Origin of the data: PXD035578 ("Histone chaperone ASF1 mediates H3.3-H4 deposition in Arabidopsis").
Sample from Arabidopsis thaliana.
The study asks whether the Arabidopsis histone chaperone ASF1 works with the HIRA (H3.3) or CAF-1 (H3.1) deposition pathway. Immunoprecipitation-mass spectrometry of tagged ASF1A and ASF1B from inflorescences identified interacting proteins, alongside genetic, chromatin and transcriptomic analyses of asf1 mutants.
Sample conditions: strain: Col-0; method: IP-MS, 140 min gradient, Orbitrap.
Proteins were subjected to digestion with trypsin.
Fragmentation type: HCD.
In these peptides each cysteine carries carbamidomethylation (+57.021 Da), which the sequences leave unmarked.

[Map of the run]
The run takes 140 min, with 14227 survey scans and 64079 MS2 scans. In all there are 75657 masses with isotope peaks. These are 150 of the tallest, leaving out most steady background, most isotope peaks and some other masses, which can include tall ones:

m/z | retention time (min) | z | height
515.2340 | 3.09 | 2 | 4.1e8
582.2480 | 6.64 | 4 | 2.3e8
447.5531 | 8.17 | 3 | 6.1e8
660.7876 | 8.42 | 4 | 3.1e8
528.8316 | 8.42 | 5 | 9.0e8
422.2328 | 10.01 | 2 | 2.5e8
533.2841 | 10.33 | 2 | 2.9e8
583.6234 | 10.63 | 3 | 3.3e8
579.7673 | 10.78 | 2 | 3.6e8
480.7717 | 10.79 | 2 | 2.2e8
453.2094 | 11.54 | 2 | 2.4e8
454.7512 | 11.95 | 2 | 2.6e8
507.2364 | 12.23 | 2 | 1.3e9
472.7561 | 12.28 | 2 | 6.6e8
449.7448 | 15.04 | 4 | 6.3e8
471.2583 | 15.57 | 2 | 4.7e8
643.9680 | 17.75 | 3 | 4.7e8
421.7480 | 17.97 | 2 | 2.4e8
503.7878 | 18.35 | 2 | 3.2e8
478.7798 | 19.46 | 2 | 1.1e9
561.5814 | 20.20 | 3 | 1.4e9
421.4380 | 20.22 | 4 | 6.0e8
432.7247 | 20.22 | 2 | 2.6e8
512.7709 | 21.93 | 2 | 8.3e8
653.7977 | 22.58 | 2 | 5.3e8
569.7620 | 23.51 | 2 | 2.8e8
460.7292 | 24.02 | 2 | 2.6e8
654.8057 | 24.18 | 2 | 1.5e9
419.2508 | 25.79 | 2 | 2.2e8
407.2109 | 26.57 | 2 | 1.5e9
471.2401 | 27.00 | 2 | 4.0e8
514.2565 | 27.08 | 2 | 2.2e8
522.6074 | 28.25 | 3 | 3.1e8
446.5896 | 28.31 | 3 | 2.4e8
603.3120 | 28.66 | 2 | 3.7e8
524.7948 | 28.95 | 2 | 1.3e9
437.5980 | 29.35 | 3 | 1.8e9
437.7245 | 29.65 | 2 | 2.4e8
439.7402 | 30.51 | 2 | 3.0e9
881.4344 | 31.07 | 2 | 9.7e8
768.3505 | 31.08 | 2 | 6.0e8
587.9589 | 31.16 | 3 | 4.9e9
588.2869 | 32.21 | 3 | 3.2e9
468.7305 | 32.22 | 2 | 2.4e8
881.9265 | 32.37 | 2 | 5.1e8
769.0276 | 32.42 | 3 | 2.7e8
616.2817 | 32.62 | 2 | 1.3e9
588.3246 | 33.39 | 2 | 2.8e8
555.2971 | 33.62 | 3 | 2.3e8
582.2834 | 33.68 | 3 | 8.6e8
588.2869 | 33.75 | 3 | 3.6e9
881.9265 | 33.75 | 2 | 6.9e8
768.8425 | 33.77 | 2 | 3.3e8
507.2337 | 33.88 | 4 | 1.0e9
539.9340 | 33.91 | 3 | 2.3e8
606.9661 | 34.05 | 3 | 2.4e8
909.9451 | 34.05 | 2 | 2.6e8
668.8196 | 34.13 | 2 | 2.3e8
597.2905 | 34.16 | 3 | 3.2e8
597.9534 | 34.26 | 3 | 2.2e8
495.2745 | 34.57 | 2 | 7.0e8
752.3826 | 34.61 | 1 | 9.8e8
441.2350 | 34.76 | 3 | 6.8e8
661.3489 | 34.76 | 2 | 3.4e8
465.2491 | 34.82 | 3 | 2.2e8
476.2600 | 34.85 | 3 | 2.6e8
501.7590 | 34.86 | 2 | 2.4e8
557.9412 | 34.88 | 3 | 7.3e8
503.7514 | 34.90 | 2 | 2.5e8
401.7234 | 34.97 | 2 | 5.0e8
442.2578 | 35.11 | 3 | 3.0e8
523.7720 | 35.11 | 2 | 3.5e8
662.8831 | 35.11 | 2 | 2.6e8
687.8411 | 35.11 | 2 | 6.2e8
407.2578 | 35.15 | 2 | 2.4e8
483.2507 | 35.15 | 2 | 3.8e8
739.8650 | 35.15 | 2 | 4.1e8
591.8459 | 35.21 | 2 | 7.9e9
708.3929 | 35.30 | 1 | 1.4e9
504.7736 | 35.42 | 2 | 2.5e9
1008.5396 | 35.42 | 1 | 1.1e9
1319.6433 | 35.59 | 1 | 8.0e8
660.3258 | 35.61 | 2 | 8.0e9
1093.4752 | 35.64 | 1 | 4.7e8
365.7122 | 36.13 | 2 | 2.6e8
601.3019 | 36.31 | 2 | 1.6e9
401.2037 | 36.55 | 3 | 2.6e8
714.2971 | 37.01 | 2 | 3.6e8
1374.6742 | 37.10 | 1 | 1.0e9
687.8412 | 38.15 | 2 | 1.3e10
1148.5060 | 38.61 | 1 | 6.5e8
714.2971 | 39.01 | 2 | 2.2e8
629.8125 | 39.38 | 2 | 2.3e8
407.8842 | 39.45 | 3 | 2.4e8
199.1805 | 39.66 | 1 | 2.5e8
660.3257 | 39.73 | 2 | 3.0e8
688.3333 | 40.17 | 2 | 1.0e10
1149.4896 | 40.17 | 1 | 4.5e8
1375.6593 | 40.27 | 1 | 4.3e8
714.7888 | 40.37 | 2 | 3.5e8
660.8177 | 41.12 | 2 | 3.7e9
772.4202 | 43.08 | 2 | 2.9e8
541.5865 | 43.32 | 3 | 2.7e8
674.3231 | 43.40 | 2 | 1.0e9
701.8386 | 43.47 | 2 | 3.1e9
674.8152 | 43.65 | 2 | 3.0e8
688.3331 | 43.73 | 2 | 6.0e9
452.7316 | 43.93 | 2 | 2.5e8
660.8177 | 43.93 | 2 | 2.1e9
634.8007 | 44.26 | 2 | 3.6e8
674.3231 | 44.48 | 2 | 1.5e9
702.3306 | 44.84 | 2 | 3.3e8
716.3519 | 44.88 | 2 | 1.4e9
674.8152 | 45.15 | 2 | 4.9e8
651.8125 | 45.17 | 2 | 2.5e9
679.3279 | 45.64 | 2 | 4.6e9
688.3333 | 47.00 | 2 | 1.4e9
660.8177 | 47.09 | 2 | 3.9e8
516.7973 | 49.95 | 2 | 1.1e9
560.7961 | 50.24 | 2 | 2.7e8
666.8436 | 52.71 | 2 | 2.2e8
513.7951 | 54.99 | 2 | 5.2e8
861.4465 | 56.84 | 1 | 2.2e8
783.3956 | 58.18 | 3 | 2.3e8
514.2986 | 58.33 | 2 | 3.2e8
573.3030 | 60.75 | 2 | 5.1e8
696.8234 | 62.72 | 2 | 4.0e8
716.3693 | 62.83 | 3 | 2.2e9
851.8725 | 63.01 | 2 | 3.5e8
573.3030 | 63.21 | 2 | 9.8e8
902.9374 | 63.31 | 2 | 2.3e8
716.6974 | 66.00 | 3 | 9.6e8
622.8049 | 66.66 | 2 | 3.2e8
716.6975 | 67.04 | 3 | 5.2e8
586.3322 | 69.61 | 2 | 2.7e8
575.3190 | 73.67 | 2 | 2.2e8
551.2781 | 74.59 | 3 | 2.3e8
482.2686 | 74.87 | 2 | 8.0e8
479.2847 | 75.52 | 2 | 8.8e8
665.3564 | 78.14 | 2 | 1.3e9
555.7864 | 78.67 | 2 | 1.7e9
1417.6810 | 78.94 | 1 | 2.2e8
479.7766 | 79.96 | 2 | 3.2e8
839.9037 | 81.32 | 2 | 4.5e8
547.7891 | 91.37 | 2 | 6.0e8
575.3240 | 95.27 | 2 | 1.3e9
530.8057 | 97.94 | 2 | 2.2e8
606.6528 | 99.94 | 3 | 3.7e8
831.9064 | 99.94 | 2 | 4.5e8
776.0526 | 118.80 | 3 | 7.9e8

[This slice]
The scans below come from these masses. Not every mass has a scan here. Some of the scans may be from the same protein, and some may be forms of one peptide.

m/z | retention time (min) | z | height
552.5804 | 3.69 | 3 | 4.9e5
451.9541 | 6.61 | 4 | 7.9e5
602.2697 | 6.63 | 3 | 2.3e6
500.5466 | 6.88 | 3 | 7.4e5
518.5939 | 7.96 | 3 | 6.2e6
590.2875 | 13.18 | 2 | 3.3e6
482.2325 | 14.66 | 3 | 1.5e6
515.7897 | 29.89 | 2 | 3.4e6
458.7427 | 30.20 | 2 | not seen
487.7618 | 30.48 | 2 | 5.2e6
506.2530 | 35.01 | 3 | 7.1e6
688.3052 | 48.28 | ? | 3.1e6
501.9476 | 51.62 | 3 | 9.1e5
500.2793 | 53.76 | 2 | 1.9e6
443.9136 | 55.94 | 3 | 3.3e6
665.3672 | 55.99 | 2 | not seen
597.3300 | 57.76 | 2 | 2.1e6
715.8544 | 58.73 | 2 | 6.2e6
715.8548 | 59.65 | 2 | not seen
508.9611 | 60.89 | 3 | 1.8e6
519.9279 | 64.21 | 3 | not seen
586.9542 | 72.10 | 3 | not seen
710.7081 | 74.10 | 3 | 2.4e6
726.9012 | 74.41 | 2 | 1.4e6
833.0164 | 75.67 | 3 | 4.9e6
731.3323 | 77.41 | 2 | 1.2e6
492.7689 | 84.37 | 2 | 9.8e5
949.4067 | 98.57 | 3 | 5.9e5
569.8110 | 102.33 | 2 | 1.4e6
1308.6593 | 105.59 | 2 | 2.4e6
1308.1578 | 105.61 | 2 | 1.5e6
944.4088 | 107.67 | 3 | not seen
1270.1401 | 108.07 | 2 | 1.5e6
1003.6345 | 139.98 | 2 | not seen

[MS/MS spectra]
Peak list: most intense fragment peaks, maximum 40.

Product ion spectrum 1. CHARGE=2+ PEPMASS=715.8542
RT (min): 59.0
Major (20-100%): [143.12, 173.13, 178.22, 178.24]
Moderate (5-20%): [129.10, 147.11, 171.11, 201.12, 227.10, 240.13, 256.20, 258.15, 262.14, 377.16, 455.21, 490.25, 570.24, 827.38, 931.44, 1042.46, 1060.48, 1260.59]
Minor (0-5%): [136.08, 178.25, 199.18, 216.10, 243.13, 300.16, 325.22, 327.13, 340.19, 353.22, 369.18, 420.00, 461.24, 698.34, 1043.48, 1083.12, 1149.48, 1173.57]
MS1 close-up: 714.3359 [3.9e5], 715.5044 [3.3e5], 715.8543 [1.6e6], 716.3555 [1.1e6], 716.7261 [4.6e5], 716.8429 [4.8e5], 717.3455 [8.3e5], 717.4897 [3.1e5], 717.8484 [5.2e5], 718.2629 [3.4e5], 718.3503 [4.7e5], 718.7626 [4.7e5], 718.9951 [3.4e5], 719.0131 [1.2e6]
Matches:
  GISIESQPELDDK: firm, 99%
Source protein: Transcription factor BIM2 (BIM2, Q9CAA4)
What each peak is:
- y1-H2O, 129.10
- a2, 143.12
- y1, 147.11
- b2, 171.11
- b3-H2O, 240.13
- b3, 258.15
- y2, 262.14
- int PEL, 340.19
- b4-H2O, 353.22
- y3, 377.16
- int PELD, 455.21
- y4, 490.25
- int PELDD, 570.24
- b7-NH3, 698.34
- y7-NH3, 827.38
- y8, 931.44
- y9-H2O, 1042.46
- y9, 1060.48
- y10, 1173.57
- y11, 1260.59

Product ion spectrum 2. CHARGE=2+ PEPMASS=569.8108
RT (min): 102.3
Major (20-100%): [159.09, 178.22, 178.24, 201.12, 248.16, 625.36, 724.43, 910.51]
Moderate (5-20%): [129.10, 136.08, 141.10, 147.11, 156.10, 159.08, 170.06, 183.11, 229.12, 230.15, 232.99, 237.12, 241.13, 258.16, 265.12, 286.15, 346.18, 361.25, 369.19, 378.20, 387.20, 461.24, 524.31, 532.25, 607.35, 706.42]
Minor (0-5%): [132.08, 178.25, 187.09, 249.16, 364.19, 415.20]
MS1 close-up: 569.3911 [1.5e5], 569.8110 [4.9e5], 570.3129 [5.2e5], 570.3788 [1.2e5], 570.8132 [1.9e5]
Matches:
  DIWVTYLTK: firm, 99%
Source protein: Uncharacterized protein (At5g28740, A0A178ULT4)
What each peak is:
- y1-H2O, 129.10
- imm Y, 136.08
- y1, 147.11
- imm W, 159.09
- a2, 201.12
- b2, 229.12
- y2-H2O, 230.15
- int TY-CO, 237.12
- y2, 248.16
- int WV-CO, 258.16
- int TY, 265.12
- int WV, 286.15
- int VTY-H2O, 346.18
- y3, 361.25
- int VTY, 364.19
- int TYL, 378.20
- a3, 387.20
- b3, 415.20
- y4, 524.31
- y5-H2O, 607.35
- y5, 625.36
- y6-H2O, 706.42
- y6, 724.43
- y7, 910.51

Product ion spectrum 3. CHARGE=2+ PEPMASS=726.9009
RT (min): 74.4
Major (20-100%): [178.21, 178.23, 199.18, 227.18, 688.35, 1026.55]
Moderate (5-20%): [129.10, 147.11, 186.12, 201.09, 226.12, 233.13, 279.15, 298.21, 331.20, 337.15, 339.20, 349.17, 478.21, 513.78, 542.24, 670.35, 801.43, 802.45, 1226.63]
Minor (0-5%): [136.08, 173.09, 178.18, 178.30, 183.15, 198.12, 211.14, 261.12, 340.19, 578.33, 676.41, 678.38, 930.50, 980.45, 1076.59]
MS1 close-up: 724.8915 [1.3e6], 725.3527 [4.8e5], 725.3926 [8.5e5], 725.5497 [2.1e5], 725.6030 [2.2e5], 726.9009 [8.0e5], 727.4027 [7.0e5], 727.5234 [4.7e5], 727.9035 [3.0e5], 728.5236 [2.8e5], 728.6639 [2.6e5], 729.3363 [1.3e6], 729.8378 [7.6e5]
Matches:
  IIAEPQIPIESDK: firm, 99%
Source protein: Transcription factor BIM2 (BIM2, Q9CAA4)
What each peak is:
- y1-H2O, 129.10
- y1, 147.11
- int AE-CO, 173.09
- int IP-CO, 183.15
- int PQ-CO, 198.12
- a2, 199.18
- int AE, 201.09
- int IP, 211.14
- int PQ, 226.12
- b2, 227.18
- b3, 298.21
- int PQI, 339.20
- int PIE, 340.19
- y3, 349.17
- y4, 478.21
- y9²⁺, 513.78
- int PIESD, 542.24
- y6-H2O, 670.35
- int PQIPIE, 678.38
- y6, 688.35
- y7, 801.43
- y9, 1026.55
- y11, 1226.63

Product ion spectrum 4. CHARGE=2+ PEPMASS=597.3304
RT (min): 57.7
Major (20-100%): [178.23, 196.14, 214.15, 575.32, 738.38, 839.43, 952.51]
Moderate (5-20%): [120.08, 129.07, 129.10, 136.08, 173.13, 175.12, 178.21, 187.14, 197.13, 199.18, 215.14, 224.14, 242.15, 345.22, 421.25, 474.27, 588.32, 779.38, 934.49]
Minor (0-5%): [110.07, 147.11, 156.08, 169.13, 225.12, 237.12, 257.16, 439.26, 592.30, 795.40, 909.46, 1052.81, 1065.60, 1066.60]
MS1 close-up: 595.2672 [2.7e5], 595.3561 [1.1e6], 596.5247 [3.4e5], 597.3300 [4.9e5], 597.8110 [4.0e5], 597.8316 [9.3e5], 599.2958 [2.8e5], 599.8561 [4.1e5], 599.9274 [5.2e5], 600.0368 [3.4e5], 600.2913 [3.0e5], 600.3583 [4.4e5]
Matches:
  QILTYTEAVR: firm, 99%
Source protein: Uncharacterized protein (At5g28740, A0A178ULT4)
What each peak is:
- imm Y, 136.08
- y1, 175.12
- int LT-CO, 187.14
- int LT-H2O, 197.13
- a2, 214.15
- int LT, 215.14
- b2-H2O, 224.14
- b2-NH3, 225.12
- b2, 242.15
- y2-NH3, 257.16
- y3, 345.22
- b4-NH3, 439.26
- y4, 474.27
- y5, 575.32
- prec-H2O²⁺, 588.32
- y6, 738.38
- y7, 839.43
- y8, 952.51
- y9, 1065.60
- y9 M+1, 1066.60

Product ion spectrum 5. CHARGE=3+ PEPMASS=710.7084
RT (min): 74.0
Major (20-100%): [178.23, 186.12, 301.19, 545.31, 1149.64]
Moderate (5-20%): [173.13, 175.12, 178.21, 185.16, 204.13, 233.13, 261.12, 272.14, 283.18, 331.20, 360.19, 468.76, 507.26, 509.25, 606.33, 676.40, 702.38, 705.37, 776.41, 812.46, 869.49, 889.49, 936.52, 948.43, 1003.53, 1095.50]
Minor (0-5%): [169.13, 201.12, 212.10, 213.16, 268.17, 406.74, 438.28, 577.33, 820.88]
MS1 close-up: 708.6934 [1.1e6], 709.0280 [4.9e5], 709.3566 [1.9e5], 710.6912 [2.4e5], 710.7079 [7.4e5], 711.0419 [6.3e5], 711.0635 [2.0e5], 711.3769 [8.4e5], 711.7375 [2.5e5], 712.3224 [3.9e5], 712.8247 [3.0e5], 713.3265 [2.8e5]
Matches:
  SLGNHPVAINNGSGPGIPFPGK: firm, 99%
Source protein: Transcription factor BIM2 (BIM2, Q9CAA4)
What each peak is:
- a2, 173.13
- y2-H2O, 186.12
- b2, 201.12
- y2, 204.13
- int GPG, 212.10
- int PVA, 268.17
- y3-H2O, 283.18
- y3, 301.19
- y8²⁺, 406.74
- b5, 509.25
- y5, 545.31
- b7, 705.37
- b8, 776.41
- y8, 812.46
- y9, 869.49
- b9, 889.49
- b10, 1003.53

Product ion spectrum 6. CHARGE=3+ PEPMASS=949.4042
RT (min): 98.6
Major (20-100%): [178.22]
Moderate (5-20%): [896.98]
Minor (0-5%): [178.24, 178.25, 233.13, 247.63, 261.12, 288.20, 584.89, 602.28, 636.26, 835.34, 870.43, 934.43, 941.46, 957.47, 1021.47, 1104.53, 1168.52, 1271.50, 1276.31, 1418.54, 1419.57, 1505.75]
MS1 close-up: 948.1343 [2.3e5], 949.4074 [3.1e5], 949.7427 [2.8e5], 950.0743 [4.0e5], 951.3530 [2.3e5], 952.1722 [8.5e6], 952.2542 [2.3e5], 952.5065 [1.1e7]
Matches:
  FSAYDNHGSYEFPYFSPAM[Oxidation]DETVR: good, 90%
Source protein: GBF-interacting protein 1 N-terminal domain-containing protein (Q9LVK1)
What each peak is:
- y5-NH3, 602.28
- b11²⁺, 636.26
- b7, 835.34
- y8, 934.43
- y9-CH4SO, 957.47
- y9, 1021.47
- y10-CH4SO, 1104.53
- y10, 1168.52
- b11, 1271.50
- b12, 1418.54

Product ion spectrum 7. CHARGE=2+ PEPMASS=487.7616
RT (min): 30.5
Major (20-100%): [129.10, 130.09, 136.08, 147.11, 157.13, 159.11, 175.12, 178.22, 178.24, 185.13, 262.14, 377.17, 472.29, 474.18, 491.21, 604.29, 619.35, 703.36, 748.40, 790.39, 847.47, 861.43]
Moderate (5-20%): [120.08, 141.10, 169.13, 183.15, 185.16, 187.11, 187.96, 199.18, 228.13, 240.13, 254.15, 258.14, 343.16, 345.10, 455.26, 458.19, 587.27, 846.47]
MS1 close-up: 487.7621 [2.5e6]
Matches:
  LASVLNDDK: firm, 99%
Source protein: Uncharacterized protein (At5g28740, A0A178ULT4)
What each peak is:
- y1-H2O, 129.10
- y1-NH3, 130.09
- y1, 147.11
- a2, 157.13
- int SV-CO, 159.11
- b2, 185.13
- int SV, 187.11
- int LN, 228.13
- int ASV-H2O, 240.13
- b3-H2O, 254.15
- int ASV, 258.14
- y2, 262.14
- int LND, 343.16
- int NDD, 345.10
- y3, 377.17
- int LNDD, 458.19
- y4-NH3, 474.18
- y4, 491.21
- y5-NH3, 587.27
- y5, 604.29
- y6, 703.36
- y7, 790.39
- y8, 861.43

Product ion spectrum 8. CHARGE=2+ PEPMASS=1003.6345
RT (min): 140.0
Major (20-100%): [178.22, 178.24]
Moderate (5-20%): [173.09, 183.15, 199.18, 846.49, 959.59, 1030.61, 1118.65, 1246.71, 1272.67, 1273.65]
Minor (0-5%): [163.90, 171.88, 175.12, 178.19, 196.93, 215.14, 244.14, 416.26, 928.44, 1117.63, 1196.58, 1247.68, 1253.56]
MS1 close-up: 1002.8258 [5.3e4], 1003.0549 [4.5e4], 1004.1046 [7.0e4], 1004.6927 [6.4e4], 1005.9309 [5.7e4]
Matches: no confident match

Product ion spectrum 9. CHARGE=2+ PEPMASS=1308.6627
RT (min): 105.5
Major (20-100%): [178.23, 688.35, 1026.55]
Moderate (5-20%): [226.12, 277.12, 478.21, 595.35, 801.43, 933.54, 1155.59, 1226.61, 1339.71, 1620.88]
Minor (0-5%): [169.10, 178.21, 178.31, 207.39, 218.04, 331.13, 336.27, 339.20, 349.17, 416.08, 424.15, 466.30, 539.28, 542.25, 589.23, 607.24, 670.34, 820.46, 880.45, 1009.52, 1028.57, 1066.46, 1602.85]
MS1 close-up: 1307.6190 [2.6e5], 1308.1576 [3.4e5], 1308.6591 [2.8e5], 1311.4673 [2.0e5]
Matches:
  FEDNTVTSTPAIIAEPQIPIESDK via the M+1 peak: good, 90%
Source protein: Transcription factor BIM2 (BIM2, Q9CAA4)
What each peak is:
- int PA, 169.10
- int PQ, 226.12
- b2, 277.12
- int PQI, 339.20
- y3, 349.17
- int PAIIA, 466.30
- y4, 478.21
- b5-H2O, 589.23
- int PAIIAE, 595.35
- b5, 607.24
- y6-H2O, 670.34
- y6, 688.35
- y7, 801.43
- y9-NH3, 1009.52
- y9, 1026.55
- y10, 1155.59
- y11, 1226.61
- y12, 1339.71
- y15, 1620.88

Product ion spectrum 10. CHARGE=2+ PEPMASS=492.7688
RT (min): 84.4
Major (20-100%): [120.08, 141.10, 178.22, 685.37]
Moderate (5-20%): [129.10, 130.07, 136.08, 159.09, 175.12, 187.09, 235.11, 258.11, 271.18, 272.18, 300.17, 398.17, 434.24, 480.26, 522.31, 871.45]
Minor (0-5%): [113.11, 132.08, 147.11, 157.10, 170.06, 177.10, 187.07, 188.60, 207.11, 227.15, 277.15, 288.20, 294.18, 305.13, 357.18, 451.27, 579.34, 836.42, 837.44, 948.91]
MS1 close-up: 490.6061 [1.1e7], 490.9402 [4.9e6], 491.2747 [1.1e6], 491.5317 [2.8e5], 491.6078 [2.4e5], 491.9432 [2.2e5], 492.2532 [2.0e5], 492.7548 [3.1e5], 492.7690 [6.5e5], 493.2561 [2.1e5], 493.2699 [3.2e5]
Matches:
  LWYAYLR: firm, 99%
Source protein: Uncharacterized protein (At5g28740, A0A178ULT4)
What each peak is:
- imm Y, 136.08
- imm W, 159.09
- y1, 175.12
- y2-NH3, 271.18
- a2, 272.18
- y2, 288.20
- b2, 300.17
- int YAY, 398.17
- y3-NH3, 434.24
- y3, 451.27
- y4, 522.31
- y5, 685.37
- y6, 871.45

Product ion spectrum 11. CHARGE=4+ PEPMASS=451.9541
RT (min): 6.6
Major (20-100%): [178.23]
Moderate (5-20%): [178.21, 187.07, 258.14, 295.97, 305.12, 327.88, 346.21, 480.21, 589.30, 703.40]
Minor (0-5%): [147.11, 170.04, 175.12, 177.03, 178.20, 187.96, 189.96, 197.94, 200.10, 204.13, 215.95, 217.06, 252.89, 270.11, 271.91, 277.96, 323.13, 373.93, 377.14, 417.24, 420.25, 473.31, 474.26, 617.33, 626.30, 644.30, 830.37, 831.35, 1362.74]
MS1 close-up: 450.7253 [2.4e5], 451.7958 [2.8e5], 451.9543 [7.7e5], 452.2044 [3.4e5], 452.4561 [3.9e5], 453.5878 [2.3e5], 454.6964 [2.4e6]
Matches:
  KRDEDGEEAGEDGAAQK: firm, 99%
Source protein: Uncharacterized protein (At5g28740, A0A178ULT4)
What each peak is:
- y1, 147.11
- y2-NH3, 258.14
- y3, 346.21
- y4, 417.24
- y5, 474.26
- b8²⁺, 480.21
- y6, 589.30
- b5, 644.30
- b7, 830.37

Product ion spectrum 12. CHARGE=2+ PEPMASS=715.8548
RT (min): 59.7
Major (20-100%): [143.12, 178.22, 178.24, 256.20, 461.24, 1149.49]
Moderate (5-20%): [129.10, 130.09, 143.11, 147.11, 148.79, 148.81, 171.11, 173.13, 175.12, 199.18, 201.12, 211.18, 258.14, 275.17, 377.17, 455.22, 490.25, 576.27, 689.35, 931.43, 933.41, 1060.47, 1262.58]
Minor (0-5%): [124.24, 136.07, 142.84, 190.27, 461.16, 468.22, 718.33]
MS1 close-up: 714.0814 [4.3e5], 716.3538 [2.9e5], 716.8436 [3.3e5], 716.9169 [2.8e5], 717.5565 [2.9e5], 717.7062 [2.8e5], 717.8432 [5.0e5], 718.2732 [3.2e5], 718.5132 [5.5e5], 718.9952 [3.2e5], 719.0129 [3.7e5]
Same precursor as scan 1. Shared peaks include scan 1's b2, b3, y1, y3, y4, y8 and y9.
Matches:
  GISIESQPELDDK: good, 90%
Source protein: Transcription factor BIM2 (BIM2, Q9CAA4)
What each peak is:
- y1-H2O, 129.10
- y1-NH3, 130.09
- a2, 143.12
- y1, 147.11
- b2, 171.11
- b3, 258.14
- y3, 377.17
- y4, 490.25
- y8, 931.43
- y9, 1060.47

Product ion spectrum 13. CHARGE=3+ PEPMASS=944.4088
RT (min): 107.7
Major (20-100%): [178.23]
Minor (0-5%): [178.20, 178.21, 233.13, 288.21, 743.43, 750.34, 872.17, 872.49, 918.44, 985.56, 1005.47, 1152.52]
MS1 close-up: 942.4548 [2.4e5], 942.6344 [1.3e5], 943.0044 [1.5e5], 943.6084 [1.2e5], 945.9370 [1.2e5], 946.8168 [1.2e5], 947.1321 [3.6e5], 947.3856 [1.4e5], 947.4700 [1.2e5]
Matches:
  FSAYDNHGSYEFPYFSPAMDETVR via the M+1 peak: tentative, 60%
Source protein: GBF-interacting protein 1 N-terminal domain-containing protein (Q9LVK1), if the peptide is right
What each peak is:
- y6, 750.34
- y8, 918.44
- y9, 1005.47
- y10, 1152.52

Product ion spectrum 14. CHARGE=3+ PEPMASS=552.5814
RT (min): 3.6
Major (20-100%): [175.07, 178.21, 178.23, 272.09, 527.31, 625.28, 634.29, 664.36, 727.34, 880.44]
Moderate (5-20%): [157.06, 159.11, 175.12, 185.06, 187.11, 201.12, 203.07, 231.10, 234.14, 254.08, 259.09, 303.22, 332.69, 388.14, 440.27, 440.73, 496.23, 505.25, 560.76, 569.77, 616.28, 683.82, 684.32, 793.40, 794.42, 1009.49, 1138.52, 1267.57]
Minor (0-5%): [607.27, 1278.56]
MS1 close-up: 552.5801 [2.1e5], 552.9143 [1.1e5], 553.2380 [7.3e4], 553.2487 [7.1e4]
Matches:
  DSSVEEESEHSHKR: firm, 99%
Source protein: Transcription factor BIM2 (BIM2, Q9CAA4)
What each peak is:
- int SV-CO, 159.11
- a2, 175.07
- y1, 175.12
- b2-H2O, 185.06
- int SV, 187.11
- b2, 203.07
- int EE-CO, 231.10
- int EE, 259.09
- b3-H2O, 272.09
- y2, 303.22
- y5²⁺, 332.69
- y3, 440.27
- y7²⁺, 440.73
- y8-H2O²⁺, 496.23
- y8²⁺, 505.25
- y4, 527.31
- y9-H2O²⁺, 560.76
- y9²⁺, 569.77
- y10-H2O²⁺, 625.28
- y10²⁺, 634.29
- y5, 664.36
- y11²⁺, 683.82
- y11²⁺ M+1, 684.32
- y12²⁺, 727.34
- y6, 793.40
- y7, 880.44
- y8, 1009.49
- y9, 1138.52
- y10, 1267.57

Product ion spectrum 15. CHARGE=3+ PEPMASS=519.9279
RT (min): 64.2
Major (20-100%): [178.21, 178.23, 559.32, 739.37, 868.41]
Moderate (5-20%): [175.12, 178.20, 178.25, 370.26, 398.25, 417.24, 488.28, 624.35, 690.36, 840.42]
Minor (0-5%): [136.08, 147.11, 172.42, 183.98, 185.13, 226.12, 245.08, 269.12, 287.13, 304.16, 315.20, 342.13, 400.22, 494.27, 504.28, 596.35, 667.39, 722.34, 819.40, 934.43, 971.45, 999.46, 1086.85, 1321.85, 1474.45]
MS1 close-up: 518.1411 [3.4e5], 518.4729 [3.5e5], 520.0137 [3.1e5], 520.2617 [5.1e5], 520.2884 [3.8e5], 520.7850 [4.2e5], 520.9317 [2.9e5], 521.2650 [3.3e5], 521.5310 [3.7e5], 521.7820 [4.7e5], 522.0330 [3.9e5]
Matches:
  RAGLPEDEMAALER: firm, 99%
Source protein: Uncharacterized protein (At5g28740, A0A178ULT4)
What each peak is:
- y1, 175.12
- int AL, 185.13
- int ED, 245.08
- y2-NH3, 287.13
- y2, 304.16
- int PED, 342.13
- a4, 370.26
- b4, 398.25
- y3-NH3, 400.22
- y3, 417.24
- y4, 488.28
- y5, 559.32
- a6, 596.35
- b6, 624.35
- y6, 690.36
- b7-NH3, 722.34
- b7, 739.37
- y7, 819.40
- a8, 840.42
- b8, 868.41
- y8, 934.43
- b9, 999.46

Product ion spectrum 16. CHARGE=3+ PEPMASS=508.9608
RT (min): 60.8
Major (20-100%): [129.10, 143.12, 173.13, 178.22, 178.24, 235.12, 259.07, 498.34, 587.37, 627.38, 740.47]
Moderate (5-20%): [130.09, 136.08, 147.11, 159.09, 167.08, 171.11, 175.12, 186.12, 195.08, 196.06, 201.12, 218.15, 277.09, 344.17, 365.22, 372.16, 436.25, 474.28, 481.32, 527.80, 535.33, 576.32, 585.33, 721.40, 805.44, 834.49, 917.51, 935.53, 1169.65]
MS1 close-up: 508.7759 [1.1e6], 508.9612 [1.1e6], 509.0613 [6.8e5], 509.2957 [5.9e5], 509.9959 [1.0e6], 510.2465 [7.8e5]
Matches:
  AVGKPHTLWVAFAK: firm, 99%
Source protein: Uncharacterized protein (At5g28740, A0A178ULT4)
What each peak is:
- y1-H2O, 129.10
- y1-NH3, 130.09
- a2, 143.12
- y1, 147.11
- imm W, 159.09
- b2, 171.11
- y2-NH3, 201.12
- y2, 218.15
- y3, 365.22
- y4, 436.25
- y9-H2O²⁺, 527.80
- y5, 535.33
- y10-H2O²⁺, 576.32
- y10²⁺, 585.33
- y6, 721.40
- y7, 834.49
- y8, 935.53
- y10, 1169.65

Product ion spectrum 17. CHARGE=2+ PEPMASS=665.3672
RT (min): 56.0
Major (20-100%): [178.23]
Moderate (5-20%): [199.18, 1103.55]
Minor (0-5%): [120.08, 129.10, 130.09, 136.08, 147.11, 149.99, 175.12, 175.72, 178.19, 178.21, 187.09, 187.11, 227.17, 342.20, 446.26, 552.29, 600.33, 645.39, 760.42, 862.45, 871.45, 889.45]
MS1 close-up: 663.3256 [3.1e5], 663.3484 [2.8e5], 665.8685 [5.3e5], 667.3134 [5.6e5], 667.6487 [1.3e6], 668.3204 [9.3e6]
Matches:
  LLDVEDAKGELK: firm, 99%
Source protein: Uncharacterized protein (At5g28740, A0A178ULT4)
What each peak is:
- y1-H2O, 129.10
- y1-NH3, 130.09
- y1, 147.11
- a2, 199.18
- b2, 227.17
- b3, 342.20
- y4, 446.26
- y6, 645.39
- y7, 760.42
- y8-H2O, 871.45
- y8, 889.45
- y10, 1103.55

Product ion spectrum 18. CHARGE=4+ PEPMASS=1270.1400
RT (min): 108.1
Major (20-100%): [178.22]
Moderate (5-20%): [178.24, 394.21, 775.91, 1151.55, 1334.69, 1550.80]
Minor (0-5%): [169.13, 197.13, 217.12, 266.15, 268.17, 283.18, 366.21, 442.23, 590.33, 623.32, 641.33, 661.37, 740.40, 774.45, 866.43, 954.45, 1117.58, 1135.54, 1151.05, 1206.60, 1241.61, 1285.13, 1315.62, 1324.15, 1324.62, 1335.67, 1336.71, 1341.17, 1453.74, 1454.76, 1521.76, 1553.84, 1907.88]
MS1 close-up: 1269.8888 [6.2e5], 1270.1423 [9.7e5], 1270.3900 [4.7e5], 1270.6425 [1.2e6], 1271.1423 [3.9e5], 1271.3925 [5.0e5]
Matches: none found

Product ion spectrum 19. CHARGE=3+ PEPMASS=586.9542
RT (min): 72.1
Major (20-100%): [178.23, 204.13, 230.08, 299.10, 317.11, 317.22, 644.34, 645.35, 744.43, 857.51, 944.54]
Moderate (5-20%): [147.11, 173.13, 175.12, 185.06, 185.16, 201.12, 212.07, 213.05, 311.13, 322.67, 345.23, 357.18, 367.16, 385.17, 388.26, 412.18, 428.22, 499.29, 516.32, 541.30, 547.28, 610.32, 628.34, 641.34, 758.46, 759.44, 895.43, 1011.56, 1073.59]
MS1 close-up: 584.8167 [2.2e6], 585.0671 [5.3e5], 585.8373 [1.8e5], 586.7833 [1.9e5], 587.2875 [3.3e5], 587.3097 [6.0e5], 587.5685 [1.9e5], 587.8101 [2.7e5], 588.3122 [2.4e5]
Matches:
  ELFEHAVSMAPSDAVR: good, 90%
Source protein: Uncharacterized protein (At5g28740, A0A178ULT4)
What each peak is:
- y1, 175.12
- y6²⁺, 322.67
- y3, 345.23
- y5, 547.28
- y6, 644.34
- b8-H2O, 895.43

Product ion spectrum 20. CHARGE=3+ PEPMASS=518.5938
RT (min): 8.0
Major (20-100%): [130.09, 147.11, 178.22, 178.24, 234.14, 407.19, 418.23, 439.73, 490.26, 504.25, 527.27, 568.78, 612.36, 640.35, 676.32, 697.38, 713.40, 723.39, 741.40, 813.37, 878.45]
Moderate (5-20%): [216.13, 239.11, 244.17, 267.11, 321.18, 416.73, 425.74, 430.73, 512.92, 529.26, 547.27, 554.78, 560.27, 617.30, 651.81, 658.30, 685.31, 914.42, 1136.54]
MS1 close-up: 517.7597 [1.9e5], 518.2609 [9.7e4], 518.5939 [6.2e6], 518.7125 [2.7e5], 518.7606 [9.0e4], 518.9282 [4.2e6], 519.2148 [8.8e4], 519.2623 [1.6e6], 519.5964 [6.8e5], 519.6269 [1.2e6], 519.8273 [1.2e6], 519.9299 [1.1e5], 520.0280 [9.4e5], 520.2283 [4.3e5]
Matches:
  RANQGLTHEEPSSK: firm, 99%
Source protein: Transcription factor BIM2 (BIM2, Q9CAA4)
What each peak is:
- y1-NH3, 130.09
- y1, 147.11
- y2-H2O, 216.13
- y2, 234.14
- int TH, 239.11
- int HE, 267.11
- y3, 321.18
- y7²⁺, 407.19
- y4, 418.23
- b8-H2O²⁺, 430.73
- b8²⁺, 439.73
- b9²⁺, 504.25
- prec-NH3³⁺, 512.92
- b5, 527.27
- y5-H2O, 529.26
- y5, 547.27
- b10-NH3²⁺, 560.27
- b10²⁺, 568.78
- a6, 612.36
- b11²⁺, 617.30
- b6, 640.35
- b12-H2O²⁺, 651.81
- y6-H2O, 658.30
- y6, 676.32
- a7, 713.40
- b7-H2O, 723.39
- b7, 741.40
- y7, 813.37
- b8, 878.45
- y8, 914.42
- b10, 1136.54

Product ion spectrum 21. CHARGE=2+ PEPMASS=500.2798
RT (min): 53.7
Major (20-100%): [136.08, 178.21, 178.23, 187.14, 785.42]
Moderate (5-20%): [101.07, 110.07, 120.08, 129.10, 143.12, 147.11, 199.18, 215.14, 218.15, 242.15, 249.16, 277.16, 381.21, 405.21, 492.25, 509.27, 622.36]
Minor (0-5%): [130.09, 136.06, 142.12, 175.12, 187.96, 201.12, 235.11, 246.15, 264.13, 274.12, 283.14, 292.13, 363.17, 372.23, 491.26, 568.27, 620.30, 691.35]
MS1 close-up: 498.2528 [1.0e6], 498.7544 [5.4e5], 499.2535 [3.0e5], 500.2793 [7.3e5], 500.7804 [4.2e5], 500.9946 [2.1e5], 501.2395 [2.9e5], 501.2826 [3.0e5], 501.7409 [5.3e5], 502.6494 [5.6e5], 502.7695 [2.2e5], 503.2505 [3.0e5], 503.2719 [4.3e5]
Matches:
  TLYLQYAK: firm, 99%
Source protein: Uncharacterized protein (At5g28740, A0A178ULT4)
What each peak is:
- imm Q, 101.07
- y1-H2O, 129.10
- y1-NH3, 130.09
- imm Y, 136.08
- y1, 147.11
- a2, 187.14
- y2-NH3, 201.12
- b2, 215.14
- y2, 218.15
- int YA, 235.11
- int LQ, 242.15
- int LY-CO, 249.16
- int QY-CO, 264.13
- int LY, 277.16
- int QY, 292.13
- int QYA, 363.17
- y3, 381.21
- int YLQ, 405.21
- y4-H2O, 491.26
- y4-NH3, 492.25
- y4, 509.27
- int YLQY, 568.27
- y5, 622.36
- y6, 785.42

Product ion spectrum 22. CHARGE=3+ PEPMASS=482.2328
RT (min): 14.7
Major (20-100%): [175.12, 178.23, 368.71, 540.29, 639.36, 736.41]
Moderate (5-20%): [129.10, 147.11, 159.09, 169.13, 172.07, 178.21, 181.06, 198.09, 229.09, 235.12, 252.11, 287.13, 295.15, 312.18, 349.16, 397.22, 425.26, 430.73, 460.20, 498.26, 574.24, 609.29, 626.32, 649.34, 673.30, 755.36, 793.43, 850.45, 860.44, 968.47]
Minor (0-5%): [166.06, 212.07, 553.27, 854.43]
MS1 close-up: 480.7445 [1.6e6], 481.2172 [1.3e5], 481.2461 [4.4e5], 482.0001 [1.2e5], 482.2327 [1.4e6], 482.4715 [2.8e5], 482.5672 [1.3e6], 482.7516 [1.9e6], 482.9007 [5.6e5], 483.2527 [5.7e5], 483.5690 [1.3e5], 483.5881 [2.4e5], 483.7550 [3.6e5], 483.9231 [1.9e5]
Matches:
  QNPHNVEQWHR: firm, 99%
Source protein: Uncharacterized protein (At5g28740, A0A178ULT4)
What each peak is:
- imm W, 159.09
- y1, 175.12
- b5-H2O²⁺, 287.13
- y2-NH3, 295.15
- y2, 312.18
- int NPH, 349.16
- b4-NH3, 460.20
- y3, 498.26
- y8²⁺, 553.27
- b5-NH3, 574.24
- y4-NH3, 609.29
- y4, 626.32
- b6-NH3, 673.30
- y5, 755.36
- y6, 854.43
- y7, 968.47
Probable co-eluting peptide: NGGPVDIHR, charge 2, m/z 482.75; its peaks: b2 172.07, b3 229.09, y3 425.26, y4 540.29, y5 639.36, y6 736.41, y7 793.43, y8 850.45

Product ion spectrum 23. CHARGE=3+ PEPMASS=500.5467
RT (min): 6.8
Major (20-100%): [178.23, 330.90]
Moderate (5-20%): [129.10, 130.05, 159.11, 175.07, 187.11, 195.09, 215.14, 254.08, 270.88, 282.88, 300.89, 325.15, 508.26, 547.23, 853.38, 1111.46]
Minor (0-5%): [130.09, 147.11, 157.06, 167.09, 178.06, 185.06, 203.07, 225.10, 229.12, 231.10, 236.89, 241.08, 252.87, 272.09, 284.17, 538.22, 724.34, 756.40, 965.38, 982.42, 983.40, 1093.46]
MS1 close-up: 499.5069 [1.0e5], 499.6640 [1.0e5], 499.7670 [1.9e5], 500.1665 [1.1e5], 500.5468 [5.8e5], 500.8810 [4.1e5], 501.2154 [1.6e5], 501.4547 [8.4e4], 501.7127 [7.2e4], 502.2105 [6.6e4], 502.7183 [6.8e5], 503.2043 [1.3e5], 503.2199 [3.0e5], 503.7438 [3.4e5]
Against scan 14, this peptide measures about 156.10 Da lighter. The peaks in common include scan 14's b2. Moved by the same mass: that scan's y2 to 147.11 (y1 here), y3 to 284.17 (y2 here), y5 to 508.26 (y4 here), y7 to 724.34 (y6 here), y8 to 853.38 (y7 here).
Matches:
  DSSVEEESEHSHK: firm, 99%
Source protein: Transcription factor BIM2 (BIM2, Q9CAA4)
What each peak is:
- y1-H2O, 129.10
- y1-NH3, 130.09
- y1, 147.11
- a2, 175.07
- b2-H2O, 185.06
- b2, 203.07
- b3-H2O, 272.09
- y2, 284.17
- y4, 508.26
- y9-H2O²⁺, 547.23
- y6, 724.34
- y7, 853.38
- y8, 982.42
- y9-H2O, 1093.46
- y9, 1111.46

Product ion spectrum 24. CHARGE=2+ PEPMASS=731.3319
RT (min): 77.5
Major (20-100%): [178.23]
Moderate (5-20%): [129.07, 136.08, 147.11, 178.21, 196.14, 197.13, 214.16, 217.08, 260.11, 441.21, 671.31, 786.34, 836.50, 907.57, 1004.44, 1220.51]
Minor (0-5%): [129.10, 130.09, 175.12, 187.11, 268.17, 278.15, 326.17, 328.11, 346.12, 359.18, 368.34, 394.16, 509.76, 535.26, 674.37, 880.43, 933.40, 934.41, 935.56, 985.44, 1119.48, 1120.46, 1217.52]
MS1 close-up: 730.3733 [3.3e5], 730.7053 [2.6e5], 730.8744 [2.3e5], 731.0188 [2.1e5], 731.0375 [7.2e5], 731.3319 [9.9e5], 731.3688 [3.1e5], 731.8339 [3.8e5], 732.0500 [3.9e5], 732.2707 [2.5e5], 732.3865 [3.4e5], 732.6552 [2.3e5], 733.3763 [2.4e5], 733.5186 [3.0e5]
Matches:
  QITDAFDTEYMK: firm, 99%
Source protein: Chromatin-remodeling ATPase INO80 (INO80, Q8RXS6)
What each peak is:
- y1-H2O, 129.10
- y1-NH3, 130.09
- imm Y, 136.08
- y1, 147.11
- a2, 214.16
- y2, 278.15
- b3-NH3, 326.17
- int DTE-H2O, 328.11
- int DTE, 346.12
- int TEY, 394.16
- y3, 441.21
- y5, 671.31
- y6, 786.34
- y7, 933.40
- y8, 1004.44
- y9, 1119.48
- y10, 1220.51

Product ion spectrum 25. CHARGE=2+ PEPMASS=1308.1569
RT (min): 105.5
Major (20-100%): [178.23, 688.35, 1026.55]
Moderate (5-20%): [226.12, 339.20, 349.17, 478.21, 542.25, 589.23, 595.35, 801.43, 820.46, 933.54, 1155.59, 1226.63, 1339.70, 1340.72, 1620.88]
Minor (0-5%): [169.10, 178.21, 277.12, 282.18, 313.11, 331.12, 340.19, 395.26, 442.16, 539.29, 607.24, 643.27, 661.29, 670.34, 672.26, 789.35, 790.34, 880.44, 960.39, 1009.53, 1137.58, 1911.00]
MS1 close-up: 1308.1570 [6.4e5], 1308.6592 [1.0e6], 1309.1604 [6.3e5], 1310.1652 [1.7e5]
Relative to scan 3, this peptide measures about 1162.51 Da heavier. Recurring here: scan 3's y3, y4, y6, y7, y9 and y11.
Matches:
  FEDNTVTSTPAIIAEPQIPIESDK: good, 90%
Source protein: Transcription factor BIM2 (BIM2, Q9CAA4)
What each peak is:
- int PA, 169.10
- int PQ, 226.12
- b2, 277.12
- int PAI, 282.18
- int DNT-H2O, 313.11
- int DNT, 331.12
- int PQI, 339.20
- y3, 349.17
- int PAII, 395.26
- y4, 478.21
- int PIESD, 542.25
- b5-H2O, 589.23
- int PAIIAE, 595.35
- b5, 607.24
- y6-H2O, 670.34
- y6, 688.35
- b7-H2O, 789.35
- b7-NH3, 790.34
- y7, 801.43
- y9-NH3, 1009.53
- y9, 1026.55
- y10-H2O, 1137.58
- y10, 1155.59
- y11, 1226.63
- y12, 1339.70
- y15, 1620.88

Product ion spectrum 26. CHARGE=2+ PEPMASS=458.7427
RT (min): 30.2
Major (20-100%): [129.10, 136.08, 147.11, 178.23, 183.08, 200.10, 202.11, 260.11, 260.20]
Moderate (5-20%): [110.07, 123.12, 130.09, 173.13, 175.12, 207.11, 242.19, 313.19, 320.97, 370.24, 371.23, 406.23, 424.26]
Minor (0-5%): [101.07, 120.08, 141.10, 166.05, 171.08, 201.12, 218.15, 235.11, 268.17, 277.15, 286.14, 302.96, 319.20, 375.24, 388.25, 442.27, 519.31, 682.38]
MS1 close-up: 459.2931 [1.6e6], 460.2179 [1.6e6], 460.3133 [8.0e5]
Matches:
  AYYLSTAK: good, 95%
Source protein: hypothetical protein (AT9943_LOCUS20785, A0A7G2FF59)
What each peak is:
- y1-H2O, 129.10
- y1-NH3, 130.09
- imm Y, 136.08
- y1, 147.11
- y2-NH3, 201.12
- a2, 207.11
- y2, 218.15
- b2, 235.11
- y3, 319.20
- y4, 406.23
- y5, 519.31
- y6, 682.38

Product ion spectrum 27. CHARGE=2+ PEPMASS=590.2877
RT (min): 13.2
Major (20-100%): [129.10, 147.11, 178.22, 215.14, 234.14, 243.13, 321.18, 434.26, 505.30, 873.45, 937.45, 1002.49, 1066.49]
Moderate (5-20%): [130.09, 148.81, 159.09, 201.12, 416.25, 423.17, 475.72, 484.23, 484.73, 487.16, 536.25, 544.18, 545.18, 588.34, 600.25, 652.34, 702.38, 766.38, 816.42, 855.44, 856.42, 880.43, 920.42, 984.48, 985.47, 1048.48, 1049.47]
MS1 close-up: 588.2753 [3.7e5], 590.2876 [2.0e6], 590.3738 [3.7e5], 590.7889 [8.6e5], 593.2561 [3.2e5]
Matches: unassigned

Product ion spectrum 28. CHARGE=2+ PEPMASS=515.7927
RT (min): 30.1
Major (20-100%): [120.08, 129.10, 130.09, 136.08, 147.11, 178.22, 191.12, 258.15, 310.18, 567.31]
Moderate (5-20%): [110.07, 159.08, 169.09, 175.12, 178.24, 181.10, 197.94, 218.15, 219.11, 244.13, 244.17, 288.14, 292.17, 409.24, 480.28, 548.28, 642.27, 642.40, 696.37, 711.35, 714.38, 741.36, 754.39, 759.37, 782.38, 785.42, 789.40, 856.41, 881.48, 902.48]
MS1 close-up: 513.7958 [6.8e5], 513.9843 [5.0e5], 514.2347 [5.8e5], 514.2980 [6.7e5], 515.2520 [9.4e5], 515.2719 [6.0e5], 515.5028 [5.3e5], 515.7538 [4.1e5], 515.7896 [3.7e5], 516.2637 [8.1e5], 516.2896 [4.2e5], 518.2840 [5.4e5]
Matches:
  KLLDVEDAK: fair, 80%
Source protein: Uncharacterized protein (At5g28740, A0A178ULT4), if the peptide is right
What each peak is:
- y1-H2O, 129.10
- y1-NH3, 130.09
- y1, 147.11
- y2, 218.15
- y7, 789.40
- y8, 902.48

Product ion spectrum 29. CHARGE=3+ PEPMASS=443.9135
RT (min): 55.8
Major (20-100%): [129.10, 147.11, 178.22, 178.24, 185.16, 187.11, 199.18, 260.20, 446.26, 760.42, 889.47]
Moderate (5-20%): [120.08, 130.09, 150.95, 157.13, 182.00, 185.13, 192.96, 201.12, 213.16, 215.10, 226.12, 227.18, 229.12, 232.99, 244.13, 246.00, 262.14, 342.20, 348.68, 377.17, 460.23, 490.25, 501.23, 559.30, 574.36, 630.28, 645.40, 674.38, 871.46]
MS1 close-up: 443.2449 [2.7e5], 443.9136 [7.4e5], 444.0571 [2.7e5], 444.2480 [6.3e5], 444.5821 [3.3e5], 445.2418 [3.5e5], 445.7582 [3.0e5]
Same neutral mass as scan 17, at another charge and at about the same time. Recurring here: that scan's b2, b3, y1, y4, y6, y7 and y8.
Matches:
  LLDVEDAKGELK: firm, 99%
Source protein: Uncharacterized protein (At5g28740, A0A178ULT4)
What each peak is:
- y1-H2O, 129.10
- y1-NH3, 130.09
- y1, 147.11
- a2, 199.18
- b2, 227.18
- y2, 260.20
- b3, 342.20
- y4, 446.26
- y5, 574.36
- y6, 645.40
- y7, 760.42
- y8-H2O, 871.46
- y8, 889.47

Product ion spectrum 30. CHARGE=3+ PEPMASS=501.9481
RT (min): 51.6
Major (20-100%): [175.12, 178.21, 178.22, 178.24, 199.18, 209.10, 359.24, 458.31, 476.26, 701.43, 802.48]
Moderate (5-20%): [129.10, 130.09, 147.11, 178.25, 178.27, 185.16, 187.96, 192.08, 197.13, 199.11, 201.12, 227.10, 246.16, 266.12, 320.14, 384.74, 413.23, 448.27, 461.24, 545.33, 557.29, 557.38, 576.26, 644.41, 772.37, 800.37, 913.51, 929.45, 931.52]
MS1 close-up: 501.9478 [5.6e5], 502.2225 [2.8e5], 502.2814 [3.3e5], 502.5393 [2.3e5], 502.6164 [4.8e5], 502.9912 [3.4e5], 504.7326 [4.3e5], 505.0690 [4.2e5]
Matches:
  AHGPIPETGSVVIAR: firm, 99%
Source protein: hypothetical protein (AT9943_LOCUS20785, A0A7G2FF59)
What each peak is:
- y1, 175.12
- int PE-CO, 199.11
- b2, 209.10
- int PE, 227.10
- y2, 246.16
- b3, 266.12
- y3, 359.24
- a5, 448.27
- y4, 458.31
- b5, 476.26
- y5, 557.38
- y6, 644.41
- y7, 701.43
- y8, 802.48
- y9-H2O, 913.51
- b10-H2O, 929.45
- y9, 931.52

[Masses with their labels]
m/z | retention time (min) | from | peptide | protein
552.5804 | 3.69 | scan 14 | DSSVEEESEHSHKR | BIM2
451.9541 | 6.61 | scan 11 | KRDEDGEEAGEDGAAQK | Uncharacterized protein (A0A178ULT4)
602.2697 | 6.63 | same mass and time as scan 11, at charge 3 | KRDEDGEEAGEDGAAQK | Uncharacterized protein (A0A178ULT4)
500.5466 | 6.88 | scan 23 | DSSVEEESEHSHK | BIM2
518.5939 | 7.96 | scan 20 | RANQGLTHEEPSSK | BIM2
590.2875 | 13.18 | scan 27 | unassigned | -
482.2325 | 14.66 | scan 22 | QNPHNVEQWHR | Uncharacterized protein (A0A178ULT4)
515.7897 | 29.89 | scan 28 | KLLDVEDAK (uncertain) | Uncharacterized protein (A0A178ULT4), if the peptide is right
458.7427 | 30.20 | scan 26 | AYYLSTAK | hypothetical protein (A0A7G2FF59)
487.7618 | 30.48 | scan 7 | LASVLNDDK | Uncharacterized protein (A0A178ULT4)
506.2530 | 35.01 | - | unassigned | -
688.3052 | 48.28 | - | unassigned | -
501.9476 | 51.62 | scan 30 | AHGPIPETGSVVIAR | hypothetical protein (A0A7G2FF59)
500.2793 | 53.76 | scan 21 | TLYLQYAK | Uncharacterized protein (A0A178ULT4)
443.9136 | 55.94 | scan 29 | LLDVEDAKGELK | Uncharacterized protein (A0A178ULT4)
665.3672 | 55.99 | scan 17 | LLDVEDAKGELK | Uncharacterized protein (A0A178ULT4)
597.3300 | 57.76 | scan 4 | QILTYTEAVR | Uncharacterized protein (A0A178ULT4)
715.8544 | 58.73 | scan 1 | GISIESQPELDDK | BIM2
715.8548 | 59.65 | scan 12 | GISIESQPELDDK | BIM2
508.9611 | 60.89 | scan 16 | AVGKPHTLWVAFAK | Uncharacterized protein (A0A178ULT4)
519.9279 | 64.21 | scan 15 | RAGLPEDEMAALER | Uncharacterized protein (A0A178ULT4)
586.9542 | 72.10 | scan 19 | ELFEHAVSMAPSDAVR | Uncharacterized protein (A0A178ULT4)
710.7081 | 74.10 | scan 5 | SLGNHPVAINNGSGPGIPFPGK | BIM2
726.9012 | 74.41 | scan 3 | IIAEPQIPIESDK | BIM2
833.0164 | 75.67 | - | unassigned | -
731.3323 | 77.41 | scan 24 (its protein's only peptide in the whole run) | QITDAFDTEYMK | INO80 (rests on one peptide)
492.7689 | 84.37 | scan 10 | LWYAYLR | Uncharacterized protein (A0A178ULT4)
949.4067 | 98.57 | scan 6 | FSAYDNHGSYEFPYFSPAM[Oxidation]DETVR | GBF-interacting protein 1 N-terminal domain-containing protein (Q9LVK1)
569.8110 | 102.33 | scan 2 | DIWVTYLTK | Uncharacterized protein (A0A178ULT4)
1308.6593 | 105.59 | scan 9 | FEDNTVTSTPAIIAEPQIPIESDK via the M+1 peak | BIM2
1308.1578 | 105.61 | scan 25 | FEDNTVTSTPAIIAEPQIPIESDK | BIM2
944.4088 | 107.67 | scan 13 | FSAYDNHGSYEFPYFSPAMDETVR via the M+1 peak (uncertain) | GBF-interacting protein 1 N-terminal domain-containing protein (Q9LVK1), if the peptide is right
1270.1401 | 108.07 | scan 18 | unassigned | -
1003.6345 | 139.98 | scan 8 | unassigned | -

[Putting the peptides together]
- Scans 1, 3, 5, 9, 12, 14, 20, 23 and 25: 7 peptides of Transcription factor BIM2 (BIM2, Q9CAA4). These scans cover residues 128-173, 179-191, 270-283 and 294-307 of its 311 residues.
- Scans 2, 4, 7, 10, 11, 15, 16, 17, 19, 21, 22 and 29: 11 peptides of Uncharacterized protein (At5g28740, A0A178ULT4). These scans cover residues 62-68, 193-201, 380-390, 402-411, 418-431, 586-594, 609-632, 783-808 and 887-903 of its 917 residues. Scan 28 may belong here too.
- Scans 26 and 30: 2 peptides of hypothetical protein (AT9943_LOCUS20785, A0A7G2FF59). These scans cover residues 62-76 and 142-149 of its 497 residues.